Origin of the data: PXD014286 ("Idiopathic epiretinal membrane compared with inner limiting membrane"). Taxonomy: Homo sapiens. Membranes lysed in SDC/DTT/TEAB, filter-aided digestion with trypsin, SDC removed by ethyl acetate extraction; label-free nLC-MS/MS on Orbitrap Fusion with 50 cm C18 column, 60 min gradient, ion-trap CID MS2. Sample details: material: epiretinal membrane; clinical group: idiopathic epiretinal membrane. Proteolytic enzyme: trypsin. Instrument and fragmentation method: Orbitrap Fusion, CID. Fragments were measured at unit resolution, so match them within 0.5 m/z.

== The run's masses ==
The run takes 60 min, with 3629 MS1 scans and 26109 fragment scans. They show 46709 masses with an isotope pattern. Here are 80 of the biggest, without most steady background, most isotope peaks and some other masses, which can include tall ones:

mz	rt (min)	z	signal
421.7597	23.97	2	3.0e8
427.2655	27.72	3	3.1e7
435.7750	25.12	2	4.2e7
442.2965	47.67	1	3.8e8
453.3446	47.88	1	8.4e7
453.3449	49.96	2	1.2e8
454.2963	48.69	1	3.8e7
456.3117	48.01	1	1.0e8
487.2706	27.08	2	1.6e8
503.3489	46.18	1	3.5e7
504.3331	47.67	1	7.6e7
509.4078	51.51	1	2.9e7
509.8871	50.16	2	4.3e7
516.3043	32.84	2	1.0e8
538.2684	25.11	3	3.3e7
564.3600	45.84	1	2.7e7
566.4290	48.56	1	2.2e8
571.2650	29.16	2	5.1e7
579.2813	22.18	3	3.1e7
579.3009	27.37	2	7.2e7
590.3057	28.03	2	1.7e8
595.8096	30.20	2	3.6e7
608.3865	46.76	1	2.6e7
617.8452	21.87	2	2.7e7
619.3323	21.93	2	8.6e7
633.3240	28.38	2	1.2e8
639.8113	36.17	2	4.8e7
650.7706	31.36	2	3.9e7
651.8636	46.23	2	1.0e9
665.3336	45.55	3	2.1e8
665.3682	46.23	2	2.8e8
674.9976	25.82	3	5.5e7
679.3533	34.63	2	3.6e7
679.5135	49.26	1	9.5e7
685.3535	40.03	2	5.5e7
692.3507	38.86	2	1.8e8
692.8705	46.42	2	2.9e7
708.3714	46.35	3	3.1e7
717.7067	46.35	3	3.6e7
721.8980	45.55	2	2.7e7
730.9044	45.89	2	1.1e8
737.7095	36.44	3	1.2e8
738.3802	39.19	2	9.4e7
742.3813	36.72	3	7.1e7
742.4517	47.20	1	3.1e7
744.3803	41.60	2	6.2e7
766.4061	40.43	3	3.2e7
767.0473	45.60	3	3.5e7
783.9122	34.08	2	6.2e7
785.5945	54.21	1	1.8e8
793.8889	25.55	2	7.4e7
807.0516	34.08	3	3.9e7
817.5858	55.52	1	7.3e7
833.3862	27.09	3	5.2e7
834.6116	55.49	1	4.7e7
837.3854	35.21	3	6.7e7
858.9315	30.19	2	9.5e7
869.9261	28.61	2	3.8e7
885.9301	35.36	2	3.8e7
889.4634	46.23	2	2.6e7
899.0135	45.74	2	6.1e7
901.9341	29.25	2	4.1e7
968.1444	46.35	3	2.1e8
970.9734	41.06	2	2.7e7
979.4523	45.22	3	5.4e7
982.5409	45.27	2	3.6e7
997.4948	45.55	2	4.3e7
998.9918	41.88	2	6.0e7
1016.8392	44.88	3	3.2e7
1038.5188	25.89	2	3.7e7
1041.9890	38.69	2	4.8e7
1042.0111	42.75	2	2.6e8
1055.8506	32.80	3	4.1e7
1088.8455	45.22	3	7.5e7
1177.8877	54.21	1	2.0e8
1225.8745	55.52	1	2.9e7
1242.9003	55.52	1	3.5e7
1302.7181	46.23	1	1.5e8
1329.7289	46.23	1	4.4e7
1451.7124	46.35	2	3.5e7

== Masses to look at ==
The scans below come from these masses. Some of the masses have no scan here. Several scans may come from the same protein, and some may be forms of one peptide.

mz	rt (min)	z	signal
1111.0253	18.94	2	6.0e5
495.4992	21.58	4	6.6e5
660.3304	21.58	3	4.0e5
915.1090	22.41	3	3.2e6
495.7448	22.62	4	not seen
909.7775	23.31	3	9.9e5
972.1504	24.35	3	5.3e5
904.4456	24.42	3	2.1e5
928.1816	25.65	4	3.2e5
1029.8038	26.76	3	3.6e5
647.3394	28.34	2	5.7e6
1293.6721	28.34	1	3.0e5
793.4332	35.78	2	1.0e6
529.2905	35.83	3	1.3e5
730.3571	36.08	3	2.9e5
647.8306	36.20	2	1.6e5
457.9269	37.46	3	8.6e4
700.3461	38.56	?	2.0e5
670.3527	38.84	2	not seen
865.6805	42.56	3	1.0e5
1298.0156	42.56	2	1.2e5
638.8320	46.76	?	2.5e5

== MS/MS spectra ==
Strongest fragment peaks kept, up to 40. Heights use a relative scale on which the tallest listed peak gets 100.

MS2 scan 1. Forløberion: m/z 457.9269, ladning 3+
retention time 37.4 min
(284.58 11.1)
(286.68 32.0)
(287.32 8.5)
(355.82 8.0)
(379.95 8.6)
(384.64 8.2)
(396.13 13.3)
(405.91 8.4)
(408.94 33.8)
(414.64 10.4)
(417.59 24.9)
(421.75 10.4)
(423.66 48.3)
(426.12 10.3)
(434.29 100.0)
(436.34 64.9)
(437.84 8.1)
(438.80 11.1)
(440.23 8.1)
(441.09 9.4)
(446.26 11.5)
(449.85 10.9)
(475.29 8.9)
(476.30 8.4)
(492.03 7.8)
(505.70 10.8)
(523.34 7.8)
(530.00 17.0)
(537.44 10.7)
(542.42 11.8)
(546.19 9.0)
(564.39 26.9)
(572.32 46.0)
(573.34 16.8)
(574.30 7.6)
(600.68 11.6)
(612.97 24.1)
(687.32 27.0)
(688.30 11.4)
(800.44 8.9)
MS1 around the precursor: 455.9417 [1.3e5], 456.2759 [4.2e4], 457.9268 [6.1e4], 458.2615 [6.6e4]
Leading candidate: FPLDTLIPDGKR [high, 99%]
From: Vascular endothelial growth factor receptor 1 (FLT1, P17948)
Ion assignments: {"y5²⁺": 286.68, "y11³⁺": 408.94, "y4": 475.29, "y10²⁺": 564.39, "y5": 572.32, "y5 iso1": 573.34, "y11²⁺": 612.97, "b6": 687.32, "b6 iso1": 688.30, "b7": 800.44}

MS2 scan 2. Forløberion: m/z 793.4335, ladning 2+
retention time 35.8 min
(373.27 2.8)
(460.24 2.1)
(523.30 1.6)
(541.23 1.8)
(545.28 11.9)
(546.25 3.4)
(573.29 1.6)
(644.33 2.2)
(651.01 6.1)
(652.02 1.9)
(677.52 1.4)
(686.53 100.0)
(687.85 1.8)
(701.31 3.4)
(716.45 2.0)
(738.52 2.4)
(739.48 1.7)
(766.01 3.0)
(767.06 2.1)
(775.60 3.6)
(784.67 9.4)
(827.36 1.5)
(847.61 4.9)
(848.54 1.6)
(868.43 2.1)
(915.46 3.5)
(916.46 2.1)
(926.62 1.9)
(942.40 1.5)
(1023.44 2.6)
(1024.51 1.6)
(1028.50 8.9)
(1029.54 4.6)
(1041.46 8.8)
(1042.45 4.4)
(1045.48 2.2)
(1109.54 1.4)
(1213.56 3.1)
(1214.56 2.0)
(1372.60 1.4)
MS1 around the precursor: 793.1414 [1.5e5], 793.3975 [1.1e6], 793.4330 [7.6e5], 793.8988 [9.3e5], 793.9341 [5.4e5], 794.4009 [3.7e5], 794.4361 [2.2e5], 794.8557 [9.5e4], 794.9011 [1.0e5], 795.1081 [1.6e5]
Leading candidate: QTNTIIDVQISTPR [fairly high, 90%]
From: Vascular endothelial growth factor receptor 1 (FLT1, P17948)
Ion assignments: {"y3": 373.27, "y4": 460.24, "b5-NH3": 541.23, "y5": 573.29, "y6": 701.31, "precursor-H2O²⁺": 784.67, "b8-NH3": 868.43, "y8": 915.46, "y8 iso1": 916.46, "y9": 1028.50, "y9 iso1": 1029.54, "b10-NH3": 1109.54, "b11": 1213.56, "b11 iso1": 1214.56}

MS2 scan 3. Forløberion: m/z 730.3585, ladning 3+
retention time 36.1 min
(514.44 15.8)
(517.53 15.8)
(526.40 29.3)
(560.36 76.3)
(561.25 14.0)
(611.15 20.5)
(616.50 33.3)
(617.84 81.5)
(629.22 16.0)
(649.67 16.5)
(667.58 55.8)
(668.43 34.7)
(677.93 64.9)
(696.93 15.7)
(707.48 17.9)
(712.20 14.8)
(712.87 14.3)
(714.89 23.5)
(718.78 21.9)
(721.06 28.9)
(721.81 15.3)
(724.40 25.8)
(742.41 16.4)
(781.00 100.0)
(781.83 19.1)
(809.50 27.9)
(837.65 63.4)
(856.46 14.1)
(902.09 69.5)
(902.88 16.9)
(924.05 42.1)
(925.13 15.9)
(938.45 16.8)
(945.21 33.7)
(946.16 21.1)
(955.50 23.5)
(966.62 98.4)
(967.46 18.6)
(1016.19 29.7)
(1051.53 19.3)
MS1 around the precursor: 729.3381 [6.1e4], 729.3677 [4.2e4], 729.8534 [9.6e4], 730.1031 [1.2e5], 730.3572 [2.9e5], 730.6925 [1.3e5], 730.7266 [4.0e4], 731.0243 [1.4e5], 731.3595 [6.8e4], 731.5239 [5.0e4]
Leading candidate: GTVEEILNVDPVQHTYSC[+57.0215]K [high, 99%]
From: Agrin (AGRN, O00468)
Ion assignments: {"y9²⁺": 560.36, "y10²⁺": 617.84, "b6": 629.22, "y11²⁺": 667.58, "y17³⁺": 677.93, "b7": 742.41, "y13²⁺": 781.00, "y14²⁺": 837.65, "b8": 856.46, "y15²⁺": 902.09, "b9": 955.50, "y16²⁺": 966.62, "y17²⁺": 1016.19}

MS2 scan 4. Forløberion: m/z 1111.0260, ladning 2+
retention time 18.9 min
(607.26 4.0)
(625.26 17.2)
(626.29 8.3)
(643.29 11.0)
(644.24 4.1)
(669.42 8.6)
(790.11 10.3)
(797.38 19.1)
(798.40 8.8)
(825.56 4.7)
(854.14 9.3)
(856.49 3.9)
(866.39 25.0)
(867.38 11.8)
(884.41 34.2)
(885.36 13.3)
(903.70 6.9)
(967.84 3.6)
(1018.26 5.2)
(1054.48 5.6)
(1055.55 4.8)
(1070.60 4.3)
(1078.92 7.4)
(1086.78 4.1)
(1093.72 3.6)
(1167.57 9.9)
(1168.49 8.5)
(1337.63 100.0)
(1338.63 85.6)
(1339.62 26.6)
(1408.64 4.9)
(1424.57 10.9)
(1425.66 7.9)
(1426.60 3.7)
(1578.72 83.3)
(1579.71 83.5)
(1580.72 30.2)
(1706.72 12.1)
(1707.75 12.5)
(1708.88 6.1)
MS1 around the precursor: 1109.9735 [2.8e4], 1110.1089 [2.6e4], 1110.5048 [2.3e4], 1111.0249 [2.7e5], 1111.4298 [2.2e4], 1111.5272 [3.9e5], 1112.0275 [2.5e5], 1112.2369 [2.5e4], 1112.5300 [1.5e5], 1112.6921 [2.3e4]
Leading candidate: GETGAVGAP[+15.9949]GAP[+15.9949]GP[+15.9949]P[+15.9949]GSP[+15.9949]GPAGPTGK [very low, 30%]
From: Collagen alpha-1(II) chain (COL2A1, P02458), if the peptide is right
Ion assignments: {"b8-H2O": 625.26, "b8-H2O iso1": 626.29, "b8": 643.29, "b8 iso1": 644.24, "y15²⁺": 669.42, "y18²⁺": 790.11, "y9": 797.38, "y9 iso1": 798.40, "y19²⁺": 825.56, "y20²⁺": 854.14, "a11": 856.49, "b11-H2O or y10-H2O": 866.39, "y10 or b11": 884.41, "y21²⁺": 903.70, "y24²⁺": 1018.26, "y13": 1167.57, "y13 iso1": 1168.49, "y15": 1337.63, "y15 iso1": 1338.63, "y16": 1408.64, "b17": 1424.57, "b17 iso1": 1425.66, "y18": 1578.72, "y18 iso1": 1579.71, "y20": 1706.72, "y20 iso1": 1707.75}

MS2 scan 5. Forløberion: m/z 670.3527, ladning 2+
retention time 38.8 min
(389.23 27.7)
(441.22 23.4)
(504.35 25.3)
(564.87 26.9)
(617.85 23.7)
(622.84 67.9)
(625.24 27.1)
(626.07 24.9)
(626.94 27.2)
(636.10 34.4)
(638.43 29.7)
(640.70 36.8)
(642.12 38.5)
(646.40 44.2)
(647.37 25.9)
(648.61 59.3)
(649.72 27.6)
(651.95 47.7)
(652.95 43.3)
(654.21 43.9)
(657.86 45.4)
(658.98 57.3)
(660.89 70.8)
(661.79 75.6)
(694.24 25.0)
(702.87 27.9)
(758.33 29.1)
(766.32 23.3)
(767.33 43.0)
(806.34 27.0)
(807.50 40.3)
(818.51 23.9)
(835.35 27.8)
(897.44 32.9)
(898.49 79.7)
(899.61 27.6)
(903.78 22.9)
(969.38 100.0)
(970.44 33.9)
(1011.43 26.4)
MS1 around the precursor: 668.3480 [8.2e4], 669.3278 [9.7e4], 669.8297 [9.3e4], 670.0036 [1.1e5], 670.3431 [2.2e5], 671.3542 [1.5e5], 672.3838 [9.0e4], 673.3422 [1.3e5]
Leading candidate: ISGIYIC[+57.0215]IASN[+0.9840]K [very low, 35%]
From: Vascular endothelial growth factor receptor 1 (FLT1, P17948), if the peptide is right
Ion assignments: {"y7": 806.34, "b7": 807.50, "y8": 969.38, "y8 iso1": 970.44}

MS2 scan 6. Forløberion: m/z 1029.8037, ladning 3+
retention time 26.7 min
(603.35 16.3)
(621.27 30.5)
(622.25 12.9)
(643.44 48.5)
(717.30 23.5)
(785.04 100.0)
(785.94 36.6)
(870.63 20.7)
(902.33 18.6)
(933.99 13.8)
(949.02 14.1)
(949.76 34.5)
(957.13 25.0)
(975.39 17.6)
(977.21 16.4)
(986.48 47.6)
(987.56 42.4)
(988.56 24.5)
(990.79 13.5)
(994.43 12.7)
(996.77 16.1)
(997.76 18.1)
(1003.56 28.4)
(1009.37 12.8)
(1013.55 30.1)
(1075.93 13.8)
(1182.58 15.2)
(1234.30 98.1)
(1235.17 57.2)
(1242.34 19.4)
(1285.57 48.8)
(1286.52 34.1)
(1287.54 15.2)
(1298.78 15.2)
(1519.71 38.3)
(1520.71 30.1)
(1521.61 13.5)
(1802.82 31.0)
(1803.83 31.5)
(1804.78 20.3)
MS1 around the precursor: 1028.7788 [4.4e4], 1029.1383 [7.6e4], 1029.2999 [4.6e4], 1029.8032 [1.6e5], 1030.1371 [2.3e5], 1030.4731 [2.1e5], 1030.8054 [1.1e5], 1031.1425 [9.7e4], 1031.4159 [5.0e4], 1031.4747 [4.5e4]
Leading candidate: GPP[+15.9949]GPAGAPGP[+15.9949]QGFQGNPGEP[+15.9949]GEP[+15.9949]GVSGPM[+15.9949]GPR [very low, 15%]; alternatively GP[+15.9949]PGPAGAP[+15.9949]GPQGFQGNPGEP[+15.9949]GEP[+15.9949]GVSGPM[+15.9949]GPR [very low, 15%]
Too few site-determining ions to place the modification firmly.
From: Collagen alpha-1(II) chain (COL2A1, P02458), if the peptide is right
Ion assignments under the best match: {"b8-H2O": 603.35, "b8": 621.27, "b8 iso1": 622.25, "y13²⁺": 643.44, "y7": 717.30, "y16²⁺": 785.04, "y18²⁺": 870.63, "b20²⁺": 902.33, "y10": 986.48, "y25²⁺": 1234.30, "y13": 1285.57, "y13 iso1": 1286.52, "b17": 1519.71, "b17 iso1": 1520.71, "b20": 1802.82, "b20 iso1": 1803.83}

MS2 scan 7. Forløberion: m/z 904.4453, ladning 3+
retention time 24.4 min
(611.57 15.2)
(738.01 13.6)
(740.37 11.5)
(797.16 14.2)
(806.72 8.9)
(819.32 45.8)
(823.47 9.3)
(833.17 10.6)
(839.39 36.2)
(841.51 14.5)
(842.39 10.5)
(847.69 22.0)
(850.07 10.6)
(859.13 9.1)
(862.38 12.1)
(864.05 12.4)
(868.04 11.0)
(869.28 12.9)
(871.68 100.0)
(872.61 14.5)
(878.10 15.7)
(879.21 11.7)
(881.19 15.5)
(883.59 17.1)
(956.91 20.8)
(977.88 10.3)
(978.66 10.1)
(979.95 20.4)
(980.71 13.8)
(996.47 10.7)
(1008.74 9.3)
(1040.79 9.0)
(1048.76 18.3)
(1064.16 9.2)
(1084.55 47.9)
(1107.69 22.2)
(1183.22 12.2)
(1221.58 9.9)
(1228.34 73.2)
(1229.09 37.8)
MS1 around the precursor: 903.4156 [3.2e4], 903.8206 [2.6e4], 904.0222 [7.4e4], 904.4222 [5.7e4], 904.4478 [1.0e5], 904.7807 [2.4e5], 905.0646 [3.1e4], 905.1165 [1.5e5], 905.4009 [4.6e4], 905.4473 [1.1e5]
Leading candidate: QGAP[+15.9949]GASGDRGPP[+15.9949]GPVGPP[+15.9949]GLTGPAGEPGR [very low, 30%]
From: Collagen alpha-1(II) chain (COL2A1, P02458), if the peptide is right
Ion assignments: {"y13²⁺": 611.57, "y16²⁺": 738.01, "y8": 740.37, "y27³⁺": 819.32, "y9": 841.51, "y19²⁺": 871.68, "y24²⁺": 1107.69, "b27-H2O²⁺": 1183.22, "y13": 1221.58, "y27²⁺": 1228.34}

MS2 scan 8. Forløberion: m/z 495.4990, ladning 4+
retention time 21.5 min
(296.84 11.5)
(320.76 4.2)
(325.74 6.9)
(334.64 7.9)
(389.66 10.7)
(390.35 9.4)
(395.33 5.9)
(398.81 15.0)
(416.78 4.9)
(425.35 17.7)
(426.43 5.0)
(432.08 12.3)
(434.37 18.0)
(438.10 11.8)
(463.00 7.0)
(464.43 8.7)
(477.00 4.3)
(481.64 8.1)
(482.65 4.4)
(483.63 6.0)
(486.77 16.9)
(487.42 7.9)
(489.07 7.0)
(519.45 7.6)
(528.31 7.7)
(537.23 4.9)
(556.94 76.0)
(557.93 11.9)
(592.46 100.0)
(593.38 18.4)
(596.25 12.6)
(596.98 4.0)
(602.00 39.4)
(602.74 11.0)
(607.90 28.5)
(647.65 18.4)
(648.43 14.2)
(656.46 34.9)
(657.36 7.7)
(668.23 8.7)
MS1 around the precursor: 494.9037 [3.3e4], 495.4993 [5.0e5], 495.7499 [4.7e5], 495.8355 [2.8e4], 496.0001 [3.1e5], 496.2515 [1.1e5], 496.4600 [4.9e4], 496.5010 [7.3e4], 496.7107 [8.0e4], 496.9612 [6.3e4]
Leading candidate: GTQHIMQAGQTLHLQC[+57.0215]R [high, 99%]
From: Vascular endothelial growth factor receptor 1 (FLT1, P17948)
Ion assignments: {"b7²⁺": 398.81, "b8-H2O²⁺": 425.35, "b8²⁺": 434.37, "y11³⁺": 438.10, "y7²⁺": 464.43, "y8²⁺": 528.31, "b5": 537.23, "y9²⁺": 556.94, "y10²⁺": 592.46, "y15³⁺": 607.90, "y11²⁺": 656.46, "b6": 668.23}

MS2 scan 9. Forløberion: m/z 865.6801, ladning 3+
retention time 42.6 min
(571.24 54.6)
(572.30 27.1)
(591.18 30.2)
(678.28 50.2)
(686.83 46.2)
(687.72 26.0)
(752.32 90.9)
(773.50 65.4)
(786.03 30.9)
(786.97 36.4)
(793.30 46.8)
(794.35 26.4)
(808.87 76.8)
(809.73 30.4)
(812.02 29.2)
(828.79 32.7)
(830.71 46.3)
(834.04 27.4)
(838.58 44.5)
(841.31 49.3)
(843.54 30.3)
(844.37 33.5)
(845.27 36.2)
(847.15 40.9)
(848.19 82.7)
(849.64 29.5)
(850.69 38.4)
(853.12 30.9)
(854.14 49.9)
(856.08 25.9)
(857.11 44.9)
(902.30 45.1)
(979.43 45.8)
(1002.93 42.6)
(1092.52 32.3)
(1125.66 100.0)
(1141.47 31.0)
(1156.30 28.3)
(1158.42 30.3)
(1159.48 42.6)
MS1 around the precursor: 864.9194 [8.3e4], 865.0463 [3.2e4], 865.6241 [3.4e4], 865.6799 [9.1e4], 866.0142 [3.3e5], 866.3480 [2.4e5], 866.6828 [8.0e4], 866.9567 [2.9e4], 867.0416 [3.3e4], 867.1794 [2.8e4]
Leading candidate: C[+57.0215]DFC[+57.0215]SNNEESFILDADSNMGNR [fairly high, 90%]
From: Vascular endothelial growth factor receptor 1 (FLT1, P17948)
Ion assignments: {"y5": 591.18, "y6": 678.28, "b12²⁺": 752.32, "y7": 793.30, "y7 iso1": 794.35, "b13²⁺": 808.87, "y15²⁺": 849.64, "b15²⁺": 902.30, "y9": 979.43, "b17²⁺": 1002.93, "y10": 1092.52, "b19²⁺": 1125.66, "b9": 1156.30}

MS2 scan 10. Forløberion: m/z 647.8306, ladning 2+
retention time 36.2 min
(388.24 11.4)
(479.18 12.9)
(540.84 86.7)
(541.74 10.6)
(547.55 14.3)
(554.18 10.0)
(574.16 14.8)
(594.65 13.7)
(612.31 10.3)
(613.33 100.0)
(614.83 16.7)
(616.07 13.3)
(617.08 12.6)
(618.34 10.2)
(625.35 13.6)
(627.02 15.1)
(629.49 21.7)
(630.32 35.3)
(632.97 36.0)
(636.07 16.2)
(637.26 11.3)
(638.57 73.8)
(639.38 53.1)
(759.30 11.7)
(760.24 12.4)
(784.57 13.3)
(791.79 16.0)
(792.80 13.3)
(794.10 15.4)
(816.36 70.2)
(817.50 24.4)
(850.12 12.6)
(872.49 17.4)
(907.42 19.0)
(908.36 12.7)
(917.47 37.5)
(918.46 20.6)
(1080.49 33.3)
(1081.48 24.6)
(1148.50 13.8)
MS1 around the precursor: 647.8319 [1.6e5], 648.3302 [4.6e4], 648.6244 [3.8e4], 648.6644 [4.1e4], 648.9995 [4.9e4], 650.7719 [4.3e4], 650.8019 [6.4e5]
Leading candidate: N[+0.9840]VYTGEEILQK [high, 98%]
From: Vascular endothelial growth factor receptor 1 (FLT1, P17948)
Ion assignments: {"y3": 388.24, "b4": 479.18, "y9²⁺": 540.84, "y5-H2O": 612.31, "y5-NH3": 613.33, "y5": 630.32, "precursor-H2O²⁺": 638.57, "y6": 759.30, "y7": 816.36, "y7 iso1": 817.50, "b8": 907.42, "b8 iso1": 908.36, "y8": 917.47, "y8 iso1": 918.46, "y9": 1080.49, "y9 iso1": 1081.48, "b10": 1148.50}

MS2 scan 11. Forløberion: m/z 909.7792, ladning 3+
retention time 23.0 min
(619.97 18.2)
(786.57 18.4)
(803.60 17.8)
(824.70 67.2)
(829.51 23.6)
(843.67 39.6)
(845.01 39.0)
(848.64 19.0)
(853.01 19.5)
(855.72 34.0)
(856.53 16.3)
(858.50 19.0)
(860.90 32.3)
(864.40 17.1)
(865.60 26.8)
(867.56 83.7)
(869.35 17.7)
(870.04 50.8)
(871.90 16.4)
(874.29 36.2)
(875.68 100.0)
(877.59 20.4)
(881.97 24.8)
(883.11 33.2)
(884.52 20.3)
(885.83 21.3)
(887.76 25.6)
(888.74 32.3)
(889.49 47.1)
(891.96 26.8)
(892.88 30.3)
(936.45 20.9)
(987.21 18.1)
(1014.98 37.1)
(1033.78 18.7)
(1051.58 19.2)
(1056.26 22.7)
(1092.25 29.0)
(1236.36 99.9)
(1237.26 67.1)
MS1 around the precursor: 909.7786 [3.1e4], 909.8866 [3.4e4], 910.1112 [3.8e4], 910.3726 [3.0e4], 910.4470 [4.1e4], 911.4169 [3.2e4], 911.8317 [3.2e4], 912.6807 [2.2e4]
Leading candidate: not identified

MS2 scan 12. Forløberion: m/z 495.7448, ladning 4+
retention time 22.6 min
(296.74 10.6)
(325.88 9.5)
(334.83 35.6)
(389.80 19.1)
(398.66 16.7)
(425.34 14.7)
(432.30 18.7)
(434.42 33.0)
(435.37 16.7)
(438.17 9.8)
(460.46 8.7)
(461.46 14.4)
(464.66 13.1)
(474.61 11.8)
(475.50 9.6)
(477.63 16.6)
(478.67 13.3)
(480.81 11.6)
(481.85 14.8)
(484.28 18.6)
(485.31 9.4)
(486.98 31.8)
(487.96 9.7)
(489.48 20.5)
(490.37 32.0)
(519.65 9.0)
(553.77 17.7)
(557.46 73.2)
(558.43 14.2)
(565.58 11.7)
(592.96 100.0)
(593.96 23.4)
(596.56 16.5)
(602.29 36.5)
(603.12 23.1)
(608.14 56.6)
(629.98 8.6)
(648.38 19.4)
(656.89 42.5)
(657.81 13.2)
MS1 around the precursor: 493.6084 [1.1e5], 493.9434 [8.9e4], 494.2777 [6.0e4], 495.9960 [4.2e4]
Leading candidate: GTQHIMQAGQ[+0.9840]TLHLQC[+57.0215]R [low, 45%]; alternatively GTQHIMQAGQTLHLQ[+0.9840]C[+57.0215]R [low, 40%]
Too few site-determining ions to place the modification firmly.
From: Vascular endothelial growth factor receptor 1 (FLT1, P17948)
Ion assignments under the best match: {"b6²⁺": 334.83, "b8²⁺": 434.42, "y9²⁺": 557.46, "y10²⁺": 592.96, "y15³⁺": 608.14, "y11²⁺": 656.89}

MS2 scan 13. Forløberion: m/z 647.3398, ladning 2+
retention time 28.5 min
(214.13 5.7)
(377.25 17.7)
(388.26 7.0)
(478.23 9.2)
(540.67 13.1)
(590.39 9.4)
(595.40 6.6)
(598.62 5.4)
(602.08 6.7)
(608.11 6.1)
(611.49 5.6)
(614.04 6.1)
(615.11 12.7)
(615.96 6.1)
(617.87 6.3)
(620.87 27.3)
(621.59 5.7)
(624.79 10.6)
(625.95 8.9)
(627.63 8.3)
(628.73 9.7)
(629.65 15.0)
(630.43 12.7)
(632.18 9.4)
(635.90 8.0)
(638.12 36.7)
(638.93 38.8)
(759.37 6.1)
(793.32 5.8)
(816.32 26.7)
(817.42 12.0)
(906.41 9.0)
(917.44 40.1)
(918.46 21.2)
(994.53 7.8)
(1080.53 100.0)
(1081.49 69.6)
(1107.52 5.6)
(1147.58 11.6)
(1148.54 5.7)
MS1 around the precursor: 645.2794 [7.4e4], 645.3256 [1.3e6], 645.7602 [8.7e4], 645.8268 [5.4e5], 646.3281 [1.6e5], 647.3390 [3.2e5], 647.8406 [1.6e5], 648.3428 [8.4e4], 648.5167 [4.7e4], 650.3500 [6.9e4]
Against scan 10, this peptide measures about 0.98 Da lighter. Recurring here: that scan's y3, y6, y7, y8, y9 and y9²⁺.
Leading candidate: NVYTGEEILQK [high, 99%]
From: Vascular endothelial growth factor receptor 1 (FLT1, P17948)
Ion assignments: {"b2": 214.13, "b3": 377.25, "y3": 388.26, "b4": 478.23, "y9²⁺": 540.67, "y10²⁺": 590.39, "precursor-H2O²⁺": 638.12, "y6": 759.37, "b7": 793.32, "y7": 816.32, "y7 iso1": 817.42, "b8": 906.41, "y8": 917.44, "y8 iso1": 918.46, "y9": 1080.53, "y9 iso1": 1081.49, "b10": 1147.58, "b10 iso1": 1148.54}

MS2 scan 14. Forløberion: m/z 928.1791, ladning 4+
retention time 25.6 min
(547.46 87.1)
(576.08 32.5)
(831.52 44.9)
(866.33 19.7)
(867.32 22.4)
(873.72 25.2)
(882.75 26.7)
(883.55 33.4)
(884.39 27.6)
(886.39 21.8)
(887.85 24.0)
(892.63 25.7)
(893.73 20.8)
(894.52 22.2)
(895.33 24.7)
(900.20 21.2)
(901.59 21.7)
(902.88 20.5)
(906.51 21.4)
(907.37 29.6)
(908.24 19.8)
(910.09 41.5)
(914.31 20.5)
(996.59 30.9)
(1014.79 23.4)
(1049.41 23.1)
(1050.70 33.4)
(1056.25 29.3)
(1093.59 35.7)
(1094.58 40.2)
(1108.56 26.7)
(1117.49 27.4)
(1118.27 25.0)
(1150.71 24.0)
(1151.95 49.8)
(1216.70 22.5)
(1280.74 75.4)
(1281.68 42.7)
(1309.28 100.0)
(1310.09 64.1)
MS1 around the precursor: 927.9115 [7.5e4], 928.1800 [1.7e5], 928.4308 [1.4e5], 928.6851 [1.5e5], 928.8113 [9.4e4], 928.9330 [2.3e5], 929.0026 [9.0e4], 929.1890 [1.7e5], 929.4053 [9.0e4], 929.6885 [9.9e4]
Leading candidate: AGEP[+15.9949]GLQGPAGPP[+15.9949]GEKGEP[+15.9949]GDDGPSGAEGPP[+15.9949]GPQGLAGQR [very low, 30%]
From: Collagen alpha-1(II) chain (COL2A1, P02458), if the peptide is right
Ion assignments: {"y11²⁺": 547.46, "y12²⁺": 576.08, "b18²⁺ or y26³⁺": 831.52, "y9": 883.55, "b10": 894.52, "y10": 996.59, "y33³⁺": 1014.79, "y11": 1093.59, "b24²⁺": 1108.56, "y12": 1150.71, "b25²⁺ or y37³⁺": 1151.95, "b28²⁺": 1280.74, "b29²⁺": 1309.28}

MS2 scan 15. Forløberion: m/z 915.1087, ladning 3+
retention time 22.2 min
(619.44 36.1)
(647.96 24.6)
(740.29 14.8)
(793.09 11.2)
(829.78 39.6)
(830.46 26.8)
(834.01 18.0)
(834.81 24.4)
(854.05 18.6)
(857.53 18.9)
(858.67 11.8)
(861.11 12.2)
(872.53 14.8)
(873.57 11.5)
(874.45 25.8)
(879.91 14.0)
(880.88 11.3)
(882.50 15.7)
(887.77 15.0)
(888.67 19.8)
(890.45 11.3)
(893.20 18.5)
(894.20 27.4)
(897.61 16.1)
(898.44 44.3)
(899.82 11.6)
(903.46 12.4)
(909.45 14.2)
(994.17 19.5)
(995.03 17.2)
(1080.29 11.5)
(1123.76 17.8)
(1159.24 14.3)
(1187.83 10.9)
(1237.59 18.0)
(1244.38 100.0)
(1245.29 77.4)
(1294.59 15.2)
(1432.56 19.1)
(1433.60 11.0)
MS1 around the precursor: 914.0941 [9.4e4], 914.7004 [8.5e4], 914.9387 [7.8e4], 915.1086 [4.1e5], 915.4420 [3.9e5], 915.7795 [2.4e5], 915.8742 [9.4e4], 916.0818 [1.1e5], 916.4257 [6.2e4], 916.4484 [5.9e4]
Leading candidate: QGAP[+15.9949]GASGDRGP[+15.9949]P[+15.9949]GPVGPP[+15.9949]GLTGPAGEP[+15.9949]GR [very low, 20%]; alternatively QGAP[+15.9949]GASGDRGPP[+15.9949]GP[+15.9949]VGPP[+15.9949]GLTGPAGEP[+15.9949]GR [very low, 10%]
Too few site-determining ions to place the modification firmly.
From: Collagen alpha-1(II) chain (COL2A1, P02458), if the peptide is right
Ion assignments under the best match: {"y13²⁺": 619.44, "y14²⁺": 647.96, "b9-NH3": 740.29, "y27³⁺": 829.78, "y9": 857.53, "y9 iso1": 858.67, "y29³⁺": 872.53, "y19²⁺ or b20²⁺": 887.77, "precursor-H2O³⁺": 909.45, "y21²⁺": 994.17, "y23²⁺": 1080.29, "y24²⁺": 1123.76, "y25²⁺": 1159.24, "y26²⁺": 1187.83, "y13": 1237.59, "y27²⁺": 1244.38, "y14": 1294.59}

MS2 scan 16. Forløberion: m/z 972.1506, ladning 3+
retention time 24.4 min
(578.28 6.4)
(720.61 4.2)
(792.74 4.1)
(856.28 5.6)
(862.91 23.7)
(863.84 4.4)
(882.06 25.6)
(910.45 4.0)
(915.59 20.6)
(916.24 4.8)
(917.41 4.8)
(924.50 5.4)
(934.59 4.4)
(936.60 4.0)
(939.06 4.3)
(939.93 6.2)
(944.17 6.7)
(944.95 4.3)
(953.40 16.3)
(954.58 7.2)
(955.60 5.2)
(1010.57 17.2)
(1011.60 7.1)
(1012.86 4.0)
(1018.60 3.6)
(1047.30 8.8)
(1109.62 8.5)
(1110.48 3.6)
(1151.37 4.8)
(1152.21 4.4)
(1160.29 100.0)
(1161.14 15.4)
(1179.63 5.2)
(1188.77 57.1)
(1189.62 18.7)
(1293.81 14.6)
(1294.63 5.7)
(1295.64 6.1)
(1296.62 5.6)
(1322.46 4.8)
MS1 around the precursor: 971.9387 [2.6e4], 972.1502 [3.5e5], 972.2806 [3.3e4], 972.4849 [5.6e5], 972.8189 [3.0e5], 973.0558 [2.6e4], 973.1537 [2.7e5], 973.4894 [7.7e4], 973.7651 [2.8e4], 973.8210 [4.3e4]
Leading candidate: GLTGPIGP[+15.9949]P[+15.9949]GP[+15.9949]AGANGEKGEVGPP[+15.9949]GPAGSAGAR [very low, 30%]
From: Collagen alpha-1(II) chain (COL2A1, P02458), if the peptide is right
Ion assignments: {"b7-H2O": 578.28, "y10": 856.28, "y19²⁺ or y29³⁺": 862.91, "y30³⁺": 882.06, "y31³⁺": 915.59, "y12": 1010.57, "y12 iso1": 1011.60, "y23²⁺": 1018.60, "y24²⁺": 1047.30, "y13": 1109.62, "y13 iso1": 1110.48, "y26²⁺": 1160.29, "y27²⁺": 1188.77, "y29²⁺": 1293.81, "y15": 1295.64, "y15 iso1": 1296.62}

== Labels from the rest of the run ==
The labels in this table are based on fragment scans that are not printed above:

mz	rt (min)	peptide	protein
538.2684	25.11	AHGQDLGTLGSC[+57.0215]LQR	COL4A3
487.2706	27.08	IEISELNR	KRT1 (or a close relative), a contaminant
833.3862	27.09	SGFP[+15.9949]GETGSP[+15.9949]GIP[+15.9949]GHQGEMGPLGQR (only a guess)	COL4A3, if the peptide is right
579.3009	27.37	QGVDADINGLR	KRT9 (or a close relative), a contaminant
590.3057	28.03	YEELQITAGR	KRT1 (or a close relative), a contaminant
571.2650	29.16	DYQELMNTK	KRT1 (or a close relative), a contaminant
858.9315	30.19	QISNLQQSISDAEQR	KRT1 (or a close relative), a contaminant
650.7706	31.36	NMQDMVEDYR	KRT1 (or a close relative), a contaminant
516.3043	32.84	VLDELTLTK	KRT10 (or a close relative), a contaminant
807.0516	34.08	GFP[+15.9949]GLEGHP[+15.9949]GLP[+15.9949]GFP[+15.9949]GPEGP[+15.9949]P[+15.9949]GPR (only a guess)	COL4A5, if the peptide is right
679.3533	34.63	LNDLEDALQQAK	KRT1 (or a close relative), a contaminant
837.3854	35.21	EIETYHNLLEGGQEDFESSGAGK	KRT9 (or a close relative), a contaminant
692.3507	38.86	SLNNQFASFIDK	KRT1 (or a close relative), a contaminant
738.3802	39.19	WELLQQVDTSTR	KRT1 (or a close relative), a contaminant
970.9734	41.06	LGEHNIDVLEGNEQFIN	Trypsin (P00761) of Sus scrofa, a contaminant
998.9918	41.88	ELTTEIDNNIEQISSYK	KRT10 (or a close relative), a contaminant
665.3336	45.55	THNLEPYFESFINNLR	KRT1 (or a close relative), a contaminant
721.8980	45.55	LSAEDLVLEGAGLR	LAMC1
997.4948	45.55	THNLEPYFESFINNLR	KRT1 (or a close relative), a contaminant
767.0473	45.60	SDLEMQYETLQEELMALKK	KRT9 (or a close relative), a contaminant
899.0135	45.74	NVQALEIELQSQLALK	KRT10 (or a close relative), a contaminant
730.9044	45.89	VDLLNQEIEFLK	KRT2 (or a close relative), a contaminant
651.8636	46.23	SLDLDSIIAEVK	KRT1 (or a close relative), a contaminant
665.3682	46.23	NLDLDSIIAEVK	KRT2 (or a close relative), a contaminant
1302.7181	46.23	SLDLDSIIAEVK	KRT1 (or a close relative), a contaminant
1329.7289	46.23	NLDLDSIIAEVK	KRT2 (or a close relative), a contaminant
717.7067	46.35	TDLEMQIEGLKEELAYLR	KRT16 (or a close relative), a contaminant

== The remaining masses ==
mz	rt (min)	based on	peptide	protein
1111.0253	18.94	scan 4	GETGAVGAP[+15.9949]GAP[+15.9949]GP[+15.9949]P[+15.9949]GSP[+15.9949]GPAGPTGK (only a guess)	COL2A1, if the peptide is right
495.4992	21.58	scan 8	GTQHIMQAGQTLHLQC[+57.0215]R	FLT1
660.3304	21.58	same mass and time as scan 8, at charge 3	GTQHIMQAGQTLHLQC[+57.0215]R	FLT1
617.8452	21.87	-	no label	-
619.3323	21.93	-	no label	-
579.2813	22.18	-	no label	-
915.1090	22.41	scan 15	QGAP[+15.9949]GASGDRGP[+15.9949]P[+15.9949]GPVGPP[+15.9949]GLTGPAGEP[+15.9949]GR (only a guess)	COL2A1, if the peptide is right
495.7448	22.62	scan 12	GTQHIMQAGQ[+0.9840]TLHLQC[+57.0215]R (site uncertain)	FLT1
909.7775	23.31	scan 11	no label	-
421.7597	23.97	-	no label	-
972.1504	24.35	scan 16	GLTGPIGP[+15.9949]P[+15.9949]GP[+15.9949]AGANGEKGEVGPP[+15.9949]GPAGSAGAR (only a guess)	COL2A1, if the peptide is right
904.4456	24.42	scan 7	QGAP[+15.9949]GASGDRGPP[+15.9949]GPVGPP[+15.9949]GLTGPAGEPGR (only a guess)	COL2A1, if the peptide is right
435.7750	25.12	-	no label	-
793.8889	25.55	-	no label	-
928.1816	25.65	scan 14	AGEP[+15.9949]GLQGPAGPP[+15.9949]GEKGEP[+15.9949]GDDGPSGAEGPP[+15.9949]GPQGLAGQR (only a guess)	COL2A1, if the peptide is right
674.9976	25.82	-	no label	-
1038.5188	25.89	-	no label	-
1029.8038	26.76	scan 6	GPP[+15.9949]GPAGAPGP[+15.9949]QGFQGNPGEP[+15.9949]GEP[+15.9949]GVSGPM[+15.9949]GPR (only a guess)	COL2A1, if the peptide is right
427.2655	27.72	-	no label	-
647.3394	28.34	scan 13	NVYTGEEILQK	FLT1
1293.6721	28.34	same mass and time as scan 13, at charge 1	NVYTGEEILQK	FLT1
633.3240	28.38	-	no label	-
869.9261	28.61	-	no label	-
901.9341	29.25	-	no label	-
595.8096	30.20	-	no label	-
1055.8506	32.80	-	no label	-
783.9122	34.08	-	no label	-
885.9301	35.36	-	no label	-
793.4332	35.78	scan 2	QTNTIIDVQISTPR	FLT1
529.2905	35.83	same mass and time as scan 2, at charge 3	QTNTIIDVQISTPR	FLT1
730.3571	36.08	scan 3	GTVEEILNVDPVQHTYSC[+57.0215]K	AGRN
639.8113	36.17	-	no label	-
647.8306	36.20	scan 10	N[+0.9840]VYTGEEILQK	FLT1
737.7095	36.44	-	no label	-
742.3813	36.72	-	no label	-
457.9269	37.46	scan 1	FPLDTLIPDGKR	FLT1
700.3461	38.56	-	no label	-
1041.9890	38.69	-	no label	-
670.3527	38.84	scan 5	ISGIYIC[+57.0215]IASN[+0.9840]K (only a guess)	FLT1, if the peptide is right
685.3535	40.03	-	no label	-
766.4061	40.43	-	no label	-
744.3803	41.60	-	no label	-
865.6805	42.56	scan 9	C[+57.0215]DFC[+57.0215]SNNEESFILDADSNMGNR	FLT1
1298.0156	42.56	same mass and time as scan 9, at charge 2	C[+57.0215]DFC[+57.0215]SNNEESFILDADSNMGNR	FLT1
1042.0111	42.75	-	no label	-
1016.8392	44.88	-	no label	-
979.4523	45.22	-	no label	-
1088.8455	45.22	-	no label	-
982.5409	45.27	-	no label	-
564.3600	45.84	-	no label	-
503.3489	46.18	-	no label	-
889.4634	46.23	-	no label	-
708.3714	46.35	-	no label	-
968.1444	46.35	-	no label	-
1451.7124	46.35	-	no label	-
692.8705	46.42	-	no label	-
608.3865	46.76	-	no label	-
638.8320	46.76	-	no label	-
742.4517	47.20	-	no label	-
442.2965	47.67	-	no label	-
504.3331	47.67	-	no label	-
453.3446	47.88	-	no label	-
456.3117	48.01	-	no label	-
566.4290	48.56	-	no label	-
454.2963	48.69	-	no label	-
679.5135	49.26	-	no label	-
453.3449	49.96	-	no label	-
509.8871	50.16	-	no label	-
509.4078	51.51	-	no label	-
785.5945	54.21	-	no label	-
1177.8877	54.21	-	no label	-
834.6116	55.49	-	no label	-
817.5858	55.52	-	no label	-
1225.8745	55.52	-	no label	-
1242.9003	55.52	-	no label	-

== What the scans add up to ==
- Scans 1, 2, 8, 9, 10, 12 and 13: 5 peptides of Vascular endothelial growth factor receptor 1 (FLT1, P17948). These scans cover residues 38-54, 172-183, 225-238, 480-501 and 640-650 of its 1338 residues. Scan 5 may belong here too.